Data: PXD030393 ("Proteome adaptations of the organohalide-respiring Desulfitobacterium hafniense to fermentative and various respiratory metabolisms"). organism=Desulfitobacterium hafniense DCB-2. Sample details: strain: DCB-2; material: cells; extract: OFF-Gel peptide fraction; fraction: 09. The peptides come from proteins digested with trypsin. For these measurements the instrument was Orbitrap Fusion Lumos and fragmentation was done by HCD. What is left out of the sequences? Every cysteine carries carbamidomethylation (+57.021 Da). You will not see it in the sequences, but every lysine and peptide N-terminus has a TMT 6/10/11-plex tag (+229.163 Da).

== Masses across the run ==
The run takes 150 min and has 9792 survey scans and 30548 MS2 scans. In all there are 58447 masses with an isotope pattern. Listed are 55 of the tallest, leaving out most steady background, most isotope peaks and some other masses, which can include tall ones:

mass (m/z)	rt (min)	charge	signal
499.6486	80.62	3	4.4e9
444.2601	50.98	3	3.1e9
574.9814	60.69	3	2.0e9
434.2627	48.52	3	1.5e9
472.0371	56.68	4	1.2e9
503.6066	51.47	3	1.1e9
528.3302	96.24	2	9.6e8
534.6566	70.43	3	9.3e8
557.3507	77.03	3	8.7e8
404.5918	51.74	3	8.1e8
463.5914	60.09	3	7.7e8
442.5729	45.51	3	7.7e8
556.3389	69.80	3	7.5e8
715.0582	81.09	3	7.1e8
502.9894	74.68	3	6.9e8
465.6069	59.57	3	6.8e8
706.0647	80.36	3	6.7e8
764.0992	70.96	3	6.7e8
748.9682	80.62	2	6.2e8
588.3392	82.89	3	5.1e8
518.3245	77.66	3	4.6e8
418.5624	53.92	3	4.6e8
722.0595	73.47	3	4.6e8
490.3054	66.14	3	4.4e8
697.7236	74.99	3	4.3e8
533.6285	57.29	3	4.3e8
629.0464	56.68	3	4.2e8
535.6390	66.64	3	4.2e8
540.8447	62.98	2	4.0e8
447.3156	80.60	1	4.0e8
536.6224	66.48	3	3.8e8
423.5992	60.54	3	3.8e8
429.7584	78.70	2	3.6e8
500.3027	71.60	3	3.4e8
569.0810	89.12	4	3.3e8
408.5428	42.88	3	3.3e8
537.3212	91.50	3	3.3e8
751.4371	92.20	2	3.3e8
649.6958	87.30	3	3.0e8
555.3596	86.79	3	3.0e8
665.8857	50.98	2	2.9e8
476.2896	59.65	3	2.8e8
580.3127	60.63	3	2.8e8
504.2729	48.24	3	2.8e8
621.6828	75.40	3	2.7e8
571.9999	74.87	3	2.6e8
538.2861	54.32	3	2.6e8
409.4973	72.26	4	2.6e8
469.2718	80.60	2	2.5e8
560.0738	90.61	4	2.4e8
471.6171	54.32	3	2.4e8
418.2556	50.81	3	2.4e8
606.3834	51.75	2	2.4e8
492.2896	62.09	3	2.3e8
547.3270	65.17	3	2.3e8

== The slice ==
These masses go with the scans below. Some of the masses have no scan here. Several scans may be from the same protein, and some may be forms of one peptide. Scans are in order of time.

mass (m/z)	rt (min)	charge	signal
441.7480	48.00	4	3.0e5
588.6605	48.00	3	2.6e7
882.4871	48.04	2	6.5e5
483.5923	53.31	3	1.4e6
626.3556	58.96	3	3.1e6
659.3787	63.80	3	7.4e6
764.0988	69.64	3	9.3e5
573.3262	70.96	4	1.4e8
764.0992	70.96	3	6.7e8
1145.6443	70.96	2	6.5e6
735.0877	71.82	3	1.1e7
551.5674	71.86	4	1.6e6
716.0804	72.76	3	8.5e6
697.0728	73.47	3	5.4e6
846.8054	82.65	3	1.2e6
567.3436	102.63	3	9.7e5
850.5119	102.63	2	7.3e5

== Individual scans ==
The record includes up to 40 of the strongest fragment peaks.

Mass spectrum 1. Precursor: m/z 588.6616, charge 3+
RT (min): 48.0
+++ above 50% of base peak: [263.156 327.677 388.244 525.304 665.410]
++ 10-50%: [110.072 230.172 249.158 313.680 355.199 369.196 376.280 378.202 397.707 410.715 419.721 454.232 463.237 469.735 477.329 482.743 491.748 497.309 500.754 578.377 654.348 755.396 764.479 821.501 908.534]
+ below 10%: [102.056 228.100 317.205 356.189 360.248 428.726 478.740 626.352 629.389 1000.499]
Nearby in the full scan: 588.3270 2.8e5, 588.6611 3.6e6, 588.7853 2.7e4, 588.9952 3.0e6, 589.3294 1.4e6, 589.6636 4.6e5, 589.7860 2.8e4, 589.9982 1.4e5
Ranking:
* SAHETTSGVSTTK	high, 99%
What each peak is: imm(E) at 102.056; imm(H) at 110.072; cleaved tag at 230.172; b3++ at 263.156; b1+ at 317.205; b4++ at 327.677; a2+ at 360.248; b5-H2O++ at 369.196; y1+ at 376.280; b5++ at 378.202; b2+ at 388.244; b6-H2O++ at 419.721; b6++ at 428.726; b7-H2O++ at 463.237; y2+ at 477.329; b8-H2O++ at 491.748; a3+ at 497.309; b8++ at 500.754; b3+ at 525.304; y3+ at 578.377; a4+ at 626.352; b4+ at 654.348; y4+ at 665.410; b5+ at 755.396; y5+ at 764.479; y6+ at 821.501; y7+ at 908.534; b8+ at 1000.499

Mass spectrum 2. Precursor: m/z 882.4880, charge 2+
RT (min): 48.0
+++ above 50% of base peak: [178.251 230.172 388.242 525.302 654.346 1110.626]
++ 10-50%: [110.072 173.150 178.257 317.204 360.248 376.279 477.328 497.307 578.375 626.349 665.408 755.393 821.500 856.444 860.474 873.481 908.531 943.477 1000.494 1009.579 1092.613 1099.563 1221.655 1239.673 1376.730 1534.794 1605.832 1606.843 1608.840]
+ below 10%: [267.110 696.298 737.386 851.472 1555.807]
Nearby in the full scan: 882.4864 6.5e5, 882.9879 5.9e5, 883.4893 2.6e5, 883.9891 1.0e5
The same neutral mass as scan 1, in a different charge state and at about the same time. The peaks in common include that scan's b5+, b8+, y1+, y2+, y3+, y4+, y6+ and y7+.
Ranking:
* SAHETTSGVSTTK	high, 99%
What each peak is: imm(H) at 110.072; cleaved tag at 230.172; int HE at 267.110; b1+ at 317.204; a2+ at 360.248; y1+ at 376.279; b2+ at 388.242; y2+ at 477.328; a3+ at 497.307; b3+ at 525.302; y3+ at 578.375; a4+ at 626.349; b4+ at 654.346; y4+ at 665.408; b5-H2O+ at 737.386; b5+ at 755.393; y6+ at 821.500; b6+ at 856.444; prec-H2O++ at 873.481; y7+ at 908.531; b7+ at 943.477; b8+ at 1000.494; y8+ at 1009.579; y9-H2O+ at 1092.613; b9+ at 1099.563; y9+ at 1110.626; y10-H2O+ at 1221.655; y10+ at 1239.673; y11+ at 1376.730

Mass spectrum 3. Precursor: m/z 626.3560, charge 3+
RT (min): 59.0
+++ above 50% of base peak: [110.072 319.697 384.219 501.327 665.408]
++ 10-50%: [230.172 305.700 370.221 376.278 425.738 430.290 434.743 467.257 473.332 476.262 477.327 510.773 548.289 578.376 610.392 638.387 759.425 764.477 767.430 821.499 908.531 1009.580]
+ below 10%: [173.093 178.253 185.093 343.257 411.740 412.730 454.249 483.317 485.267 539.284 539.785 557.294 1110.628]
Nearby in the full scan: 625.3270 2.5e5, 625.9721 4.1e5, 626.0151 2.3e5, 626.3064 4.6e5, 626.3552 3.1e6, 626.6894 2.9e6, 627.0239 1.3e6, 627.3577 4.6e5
Relative to scan 1, this peptide measures about 113.08 Da heavier. Recurring here: scan 1's y1+, y2+, y3+, y4+, y5+, y6+ and y7+. Moved by the same mass, divided by the ion's charge: that scan's b1+ to 430.290 (b2+ here), b2+ to 501.327 (b3+ here), b3+ to 638.387 (b4+ here), b3++ to 319.697 (b4++ here), b4+ to 767.430 (b5+ here).
Ranking:
* ISAHETTSGVSTTK	high, 99%
What each peak is: imm(H) at 110.072; cleaved tag at 230.172; b4++ at 319.697; b1+ at 343.257; y1+ at 376.278; b5++ at 384.219; b6-H2O++ at 425.738; b2+ at 430.290; b6++ at 434.743; a3+ at 473.332; b7-H2O++ at 476.262; y2+ at 477.327; b3-H2O+ at 483.317; b7++ at 485.267; b3+ at 501.327; b9-H2O++ at 548.289; b9++ at 557.294; y3+ at 578.376; a4+ at 610.392; b4+ at 638.387; y4+ at 665.408; y5+ at 764.477; b5+ at 767.430; y6+ at 821.499; y7+ at 908.531; y8+ at 1009.580; y9+ at 1110.628

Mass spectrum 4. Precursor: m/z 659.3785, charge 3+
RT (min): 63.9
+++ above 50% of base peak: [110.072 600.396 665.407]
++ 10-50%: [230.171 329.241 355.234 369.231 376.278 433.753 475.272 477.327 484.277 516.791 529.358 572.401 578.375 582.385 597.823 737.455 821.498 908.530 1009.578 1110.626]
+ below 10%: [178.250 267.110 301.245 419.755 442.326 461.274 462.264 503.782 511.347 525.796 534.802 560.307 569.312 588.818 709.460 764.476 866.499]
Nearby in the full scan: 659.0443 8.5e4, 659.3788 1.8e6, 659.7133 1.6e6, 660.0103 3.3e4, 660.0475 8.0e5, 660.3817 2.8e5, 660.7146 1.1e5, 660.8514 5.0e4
Relative to scan 3, the neutral mass is about 99.07 Da heavier. The peaks in common include scan 3's y2+, y3+, y4+, y5+, y6+, y7+, y8+ and y9+. Shifted by that mass, divided by the ion's charge: that scan's b1+ to 442.326 (b2+ here), b2+ to 529.358 (b3+ here), b3+ to 600.396 (b4+ here), b4+ to 737.455 (b5+ here), b4++ to 369.231 (b5++ here).
Ranking:
* VISAHETTSGVSTTK	high, 99%
What each peak is: imm(H) at 110.072; cleaved tag at 230.171; int HE at 267.110; a1+ at 301.245; b1+ at 329.241; b5++ at 369.231; y1+ at 376.278; b6++ at 433.753; b2+ at 442.326; b7-H2O++ at 475.272; y2+ at 477.327; b7++ at 484.277; b3-H2O+ at 511.347; b8-H2O++ at 525.796; b3+ at 529.358; b8++ at 534.802; b9-H2O++ at 569.312; a4+ at 572.401; y3+ at 578.375; b4-H2O+ at 582.385; b10-H2O++ at 597.823; b4+ at 600.396; y4+ at 665.407; a5+ at 709.460; b5+ at 737.455; y5+ at 764.476; y6+ at 821.498; b6+ at 866.499; y7+ at 908.530; y8+ at 1009.578; y9+ at 1110.626

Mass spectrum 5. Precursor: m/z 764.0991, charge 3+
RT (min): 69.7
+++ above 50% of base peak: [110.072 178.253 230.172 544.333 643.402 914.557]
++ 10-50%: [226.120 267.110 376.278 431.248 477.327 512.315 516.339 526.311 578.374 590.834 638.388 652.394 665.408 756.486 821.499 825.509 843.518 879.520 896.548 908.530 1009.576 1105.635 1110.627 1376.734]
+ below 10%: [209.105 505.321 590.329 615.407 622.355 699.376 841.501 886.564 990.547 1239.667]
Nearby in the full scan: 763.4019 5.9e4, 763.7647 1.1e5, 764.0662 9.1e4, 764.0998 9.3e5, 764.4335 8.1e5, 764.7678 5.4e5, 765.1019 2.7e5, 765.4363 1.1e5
Compared with scan 4, the neutral mass is about 314.16 Da heavier. Recurring here: that scan's y1+, y2+, y3+, y4+, y6+, y7+, y8+ and y9+. Moved by the same mass, divided by the ion's charge: that scan's b1+ to 643.402 (b5+ here), b2+ to 756.486 (b6+ here), b3+ to 843.518 (b7+ here), b4+ to 914.557 (b8+ here), b5++ to 526.311 (b9++ here).
Ranking:
* SGGIVISAHETTSGVSTTK	high, 99%
What each peak is: imm(H) at 110.072; int AH at 209.105; cleaved tag at 230.172; int HE at 267.110; y1+ at 376.278; b3+ at 431.248; y2+ at 477.327; a4+ at 516.339; b9++ at 526.311; b4+ at 544.333; y3+ at 578.374; b10++ at 590.834; a5+ at 615.407; b5+ at 643.402; y4+ at 665.408; b6+ at 756.486; y6+ at 821.499; b7-H2O+ at 825.509; b7+ at 843.518; a8+ at 886.564; b8-H2O+ at 896.548; y7+ at 908.530; b8+ at 914.557; y8+ at 1009.576; y9+ at 1110.627; y10+ at 1239.667; y11+ at 1376.734

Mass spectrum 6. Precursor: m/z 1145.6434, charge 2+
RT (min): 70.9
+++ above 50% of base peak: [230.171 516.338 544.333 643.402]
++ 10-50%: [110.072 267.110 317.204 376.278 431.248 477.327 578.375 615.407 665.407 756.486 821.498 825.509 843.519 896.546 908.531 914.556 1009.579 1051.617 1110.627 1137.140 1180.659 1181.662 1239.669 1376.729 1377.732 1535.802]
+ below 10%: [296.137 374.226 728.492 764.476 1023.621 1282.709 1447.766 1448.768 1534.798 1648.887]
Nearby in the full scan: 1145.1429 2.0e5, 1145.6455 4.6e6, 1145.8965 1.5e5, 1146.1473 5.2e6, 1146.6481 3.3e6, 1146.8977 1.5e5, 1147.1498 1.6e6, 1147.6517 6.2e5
The same neutral mass as scan 5, at another charge. Recurring here: that scan's y3+, y4+, y6+, y7+, y8+, y9+, y10+ and y11+.
Ranking:
* SGGIVISAHETTSGVSTTK	high, 99%
What each peak is: imm(H) at 110.072; cleaved tag at 230.171; int HE at 267.110; int SAH at 296.137; b1+ at 317.204; b2+ at 374.226; y1+ at 376.278; b3+ at 431.248; y2+ at 477.327; a4+ at 516.338; b4+ at 544.333; y3+ at 578.375; a5+ at 615.407; b5+ at 643.402; y4+ at 665.407; a6+ at 728.492; b6+ at 756.486; y5+ at 764.476; y6+ at 821.498; b7-H2O+ at 825.509; b7+ at 843.519; b8-H2O+ at 896.546; y7+ at 908.531; b8+ at 914.556; y8+ at 1009.579; a9+ at 1023.621; b9+ at 1051.617; y9+ at 1110.627; prec-NH3++ at 1137.140; b10+ at 1180.659; b10+ 13C at 1181.662; y10+ at 1239.669; y11+ at 1376.729; y11+ 13C at 1377.732; y12+ at 1447.766; y12+ 13C at 1448.768; y13+ at 1534.798

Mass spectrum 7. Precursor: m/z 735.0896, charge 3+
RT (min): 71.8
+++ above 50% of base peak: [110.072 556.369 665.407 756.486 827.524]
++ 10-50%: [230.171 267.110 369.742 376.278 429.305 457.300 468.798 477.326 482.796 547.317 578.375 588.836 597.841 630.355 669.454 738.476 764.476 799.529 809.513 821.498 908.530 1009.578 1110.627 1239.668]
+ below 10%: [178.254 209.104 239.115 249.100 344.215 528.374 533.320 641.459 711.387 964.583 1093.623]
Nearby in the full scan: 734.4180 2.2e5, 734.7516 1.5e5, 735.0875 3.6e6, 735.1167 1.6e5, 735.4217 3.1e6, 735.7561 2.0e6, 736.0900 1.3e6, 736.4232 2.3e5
Relative to scan 6, the neutral mass is about 87.03 Da lighter. The peaks in common include scan 6's y3+, y4+, y5+, y6+, y7+, y8+, y9+ and y10+. Shifted by that mass: that scan's b3+ to 344.215 (b2+ here), b4+ to 457.300 (b3+ here), b5+ to 556.369 (b4+ here), b6+ to 669.454 (b5+ here), b7+ to 756.486 (b6+ here).
Ranking:
* GGIVISAHETTSGVSTTK	high, 99%
What each peak is: imm(H) at 110.072; int AH at 209.104; cleaved tag at 230.171; int HE-CO at 239.115; int HE-H2O at 249.100; int HE at 267.110; b2+ at 344.215; y1+ at 376.278; a3+ at 429.305; b3+ at 457.300; y2+ at 477.326; b8++ at 482.796; a4+ at 528.374; b9++ at 547.317; b4+ at 556.369; y3+ at 578.375; b10-H2O++ at 588.836; b10++ at 597.841; a5+ at 641.459; y4+ at 665.407; b5+ at 669.454; b13-H2O++ at 711.387; b6-H2O+ at 738.476; b6+ at 756.486; y5+ at 764.476; a7+ at 799.529; b7-H2O+ at 809.513; y6+ at 821.498; b7+ at 827.524; y7+ at 908.530; b8+ at 964.583; y8+ at 1009.578; b9+ at 1093.623; y9+ at 1110.627; y10+ at 1239.668

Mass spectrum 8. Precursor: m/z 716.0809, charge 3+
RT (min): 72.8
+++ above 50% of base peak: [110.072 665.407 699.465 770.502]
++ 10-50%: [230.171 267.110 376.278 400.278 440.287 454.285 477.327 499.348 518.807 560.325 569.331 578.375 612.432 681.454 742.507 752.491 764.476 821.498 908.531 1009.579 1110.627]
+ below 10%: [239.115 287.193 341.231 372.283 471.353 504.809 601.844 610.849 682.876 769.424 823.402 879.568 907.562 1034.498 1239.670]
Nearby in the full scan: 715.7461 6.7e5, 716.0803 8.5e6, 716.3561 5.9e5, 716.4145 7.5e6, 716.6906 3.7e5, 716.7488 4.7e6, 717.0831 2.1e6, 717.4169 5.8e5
Relative to scan 7, the neutral mass is about 57.03 Da lighter. Recurring here: scan 7's y3+, y4+, y5+, y6+, y7+, y8+, y9+ and y10+. Moved by the same mass: that scan's b2+ to 287.193 (b1+ here), b3+ to 400.278 (b2+ here), b4+ to 499.348 (b3+ here), b5+ to 612.432 (b4+ here), b6+ to 699.465 (b5+ here).
Ranking:
* GIVISAHETTSGVSTTK	high, 99%
What each peak is: imm(H) at 110.072; cleaved tag at 230.171; int HE-CO at 239.115; int HE at 267.110; b1+ at 287.193; a2+ at 372.283; y1+ at 376.278; b2+ at 400.278; b7++ at 454.285; a3+ at 471.353; y2+ at 477.327; b3+ at 499.348; b8++ at 518.807; b9-H2O++ at 560.325; b9++ at 569.331; y3+ at 578.375; b10-H2O++ at 610.849; b4+ at 612.432; y4+ at 665.407; b5-H2O+ at 681.454; b12-H2O++ at 682.876; b5+ at 699.465; a6+ at 742.507; b6-H2O+ at 752.491; y5+ at 764.476; b6+ at 770.502; y6+ at 821.498; a7+ at 879.568; b7+ at 907.562; y7+ at 908.531; y8+ at 1009.579; y9+ at 1110.627; y10+ at 1239.670

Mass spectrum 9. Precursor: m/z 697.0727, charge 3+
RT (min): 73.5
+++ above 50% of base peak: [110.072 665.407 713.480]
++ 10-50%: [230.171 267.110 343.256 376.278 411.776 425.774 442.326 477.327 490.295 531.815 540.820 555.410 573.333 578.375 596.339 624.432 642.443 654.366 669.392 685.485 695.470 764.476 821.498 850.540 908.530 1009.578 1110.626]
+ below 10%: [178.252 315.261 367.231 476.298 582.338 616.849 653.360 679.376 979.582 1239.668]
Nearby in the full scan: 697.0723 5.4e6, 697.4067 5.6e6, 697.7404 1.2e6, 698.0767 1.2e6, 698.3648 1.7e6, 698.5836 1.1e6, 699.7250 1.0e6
Against scan 8, this peptide measures about 57.02 Da lighter. Shared peaks include scan 8's y3+, y4+, y5+, y6+, y7+, y8+, y9+ and y10+. Shifted by that mass: scan 8's b2+ to 343.256 (b1+ here), b3+ to 442.326 (b2+ here), b4+ to 555.410 (b3+ here), b5+ to 642.443 (b4+ here), b6+ to 713.480 (b5+ here).
Ranking:
* IVISAHETTSGVSTTK	high, 99%
What each peak is: imm(H) at 110.072; cleaved tag at 230.171; int HE at 267.110; a1+ at 315.261; b1+ at 343.256; y1+ at 376.278; b6++ at 425.774; b2+ at 442.326; y2+ at 477.327; b7++ at 490.295; b8-H2O++ at 531.815; b8++ at 540.820; b3+ at 555.410; y3+ at 578.375; b9-H2O++ at 582.338; b4-H2O+ at 624.432; b4+ at 642.443; b11-H2O++ at 654.366; y4+ at 665.407; a5+ at 685.485; b5-H2O+ at 695.470; b5+ at 713.480; y5+ at 764.476; y6+ at 821.498; b6+ at 850.540; y7+ at 908.530; b7+ at 979.582; y8+ at 1009.578; y9+ at 1110.626; y10+ at 1239.668

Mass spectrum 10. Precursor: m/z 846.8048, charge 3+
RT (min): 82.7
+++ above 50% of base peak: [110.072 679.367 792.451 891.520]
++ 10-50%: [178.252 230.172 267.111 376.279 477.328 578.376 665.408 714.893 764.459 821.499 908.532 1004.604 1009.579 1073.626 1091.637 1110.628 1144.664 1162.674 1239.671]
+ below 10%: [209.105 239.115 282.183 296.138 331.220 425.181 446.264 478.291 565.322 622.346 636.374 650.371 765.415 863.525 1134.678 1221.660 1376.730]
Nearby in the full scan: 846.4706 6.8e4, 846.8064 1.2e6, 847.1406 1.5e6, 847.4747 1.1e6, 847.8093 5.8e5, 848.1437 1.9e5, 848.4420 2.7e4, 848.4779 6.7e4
Relative to scan 5, this peptide measures about 248.12 Da heavier. Recurring here: scan 5's y3+, y4+, y6+, y7+, y8+, y9+, y10+ and y11+. Moved by the same mass: that scan's b3+ to 679.367 (b5+ here), b4+ to 792.451 (b6+ here), b5+ to 891.520 (b7+ here), b6+ to 1004.604 (b8+ here), b7+ to 1091.637 (b9+ here).
Ranking:
* TFSGGIVISAHETTSGVSTTK	high, 99%
What each peak is: imm(H) at 110.072; int AH at 209.105; cleaved tag at 230.172; int HE-CO at 239.115; int HE at 267.111; int SAH at 296.138; b1+ at 331.220; y1+ at 376.279; int SAHE at 425.181; y2+ at 477.328; b2+ at 478.291; b3+ at 565.322; y3+ at 578.376; b4+ at 622.346; b11++ at 650.371; y4+ at 665.408; b5+ at 679.367; b12++ at 714.893; a6+ at 764.459; b13++ at 765.415; b6+ at 792.451; y6+ at 821.499; a7+ at 863.525; b7+ at 891.520; y7+ at 908.532; b8+ at 1004.604; y8+ at 1009.579; b9-H2O+ at 1073.626; b9+ at 1091.637; y9+ at 1110.628; a10+ at 1134.678; b10-H2O+ at 1144.664; b10+ at 1162.674; y10-H2O+ at 1221.660; y10+ at 1239.671; y11+ at 1376.730

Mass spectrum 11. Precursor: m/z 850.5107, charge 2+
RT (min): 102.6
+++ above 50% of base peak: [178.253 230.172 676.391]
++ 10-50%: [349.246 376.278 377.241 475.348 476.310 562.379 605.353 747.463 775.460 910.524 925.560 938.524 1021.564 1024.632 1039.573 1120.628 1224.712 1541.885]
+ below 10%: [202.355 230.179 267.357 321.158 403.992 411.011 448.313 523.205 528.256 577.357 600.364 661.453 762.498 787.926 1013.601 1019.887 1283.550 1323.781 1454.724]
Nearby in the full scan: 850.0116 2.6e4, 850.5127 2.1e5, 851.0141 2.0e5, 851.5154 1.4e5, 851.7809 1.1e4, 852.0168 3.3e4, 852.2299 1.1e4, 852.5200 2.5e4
Ranking:
* FVEAVYTVSVK	high, 99%
What each peak is: cleaved tag at 230.172; a1+ at 349.246; y1+ at 376.278; b1+ at 377.241; a2+ at 448.313; y2+ at 475.348; b2+ at 476.310; y3+ at 562.379; a3+ at 577.357; b3+ at 605.353; y4+ at 661.453; b4+ at 676.391; a5+ at 747.463; y5+ at 762.498; b5+ at 775.460; a6+ at 910.524; y6+ at 925.560; b6+ at 938.524; b7-H2O+ at 1021.564; y7+ at 1024.632; b7+ at 1039.573; b8-H2O+ at 1120.628; y9+ at 1224.712; y10+ at 1323.781

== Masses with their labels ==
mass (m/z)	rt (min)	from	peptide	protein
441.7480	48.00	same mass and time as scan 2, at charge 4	SAHETTSGVSTTK	Putative cell wall binding repeat 2-containing protein (B8FWI6)
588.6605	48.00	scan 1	SAHETTSGVSTTK	Putative cell wall binding repeat 2-containing protein (B8FWI6)
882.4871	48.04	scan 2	SAHETTSGVSTTK	Putative cell wall binding repeat 2-containing protein (B8FWI6)
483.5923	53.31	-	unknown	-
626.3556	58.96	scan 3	ISAHETTSGVSTTK	Putative cell wall binding repeat 2-containing protein (B8FWI6)
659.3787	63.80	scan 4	VISAHETTSGVSTTK	Putative cell wall binding repeat 2-containing protein (B8FWI6)
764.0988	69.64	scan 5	SGGIVISAHETTSGVSTTK	Putative cell wall binding repeat 2-containing protein (B8FWI6)
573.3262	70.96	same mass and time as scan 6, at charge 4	SGGIVISAHETTSGVSTTK	Putative cell wall binding repeat 2-containing protein (B8FWI6)
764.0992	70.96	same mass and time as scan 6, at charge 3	SGGIVISAHETTSGVSTTK	Putative cell wall binding repeat 2-containing protein (B8FWI6)
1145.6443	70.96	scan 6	SGGIVISAHETTSGVSTTK	Putative cell wall binding repeat 2-containing protein (B8FWI6)
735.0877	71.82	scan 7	GGIVISAHETTSGVSTTK	Putative cell wall binding repeat 2-containing protein (B8FWI6)
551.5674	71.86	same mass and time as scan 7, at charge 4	GGIVISAHETTSGVSTTK	Putative cell wall binding repeat 2-containing protein (B8FWI6)
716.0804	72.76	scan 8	GIVISAHETTSGVSTTK	Putative cell wall binding repeat 2-containing protein (B8FWI6)
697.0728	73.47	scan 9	IVISAHETTSGVSTTK	Putative cell wall binding repeat 2-containing protein (B8FWI6)
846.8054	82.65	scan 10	TFSGGIVISAHETTSGVSTTK	Putative cell wall binding repeat 2-containing protein (B8FWI6)
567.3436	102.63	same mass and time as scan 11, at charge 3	FVEAVYTVSVK	Putative cell wall binding repeat 2-containing protein (B8FWI6)
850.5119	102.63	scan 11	FVEAVYTVSVK	Putative cell wall binding repeat 2-containing protein (B8FWI6)

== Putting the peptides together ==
- Scans 1, 2, 3, 4, 5, 6, 7, 8, 9, 10 and 11: 9 peptides of Putative cell wall binding repeat 2-containing protein (Dhaf_4483, B8FWI6). These scans cover residues 369-379 and 473-493 of its 1135 residues.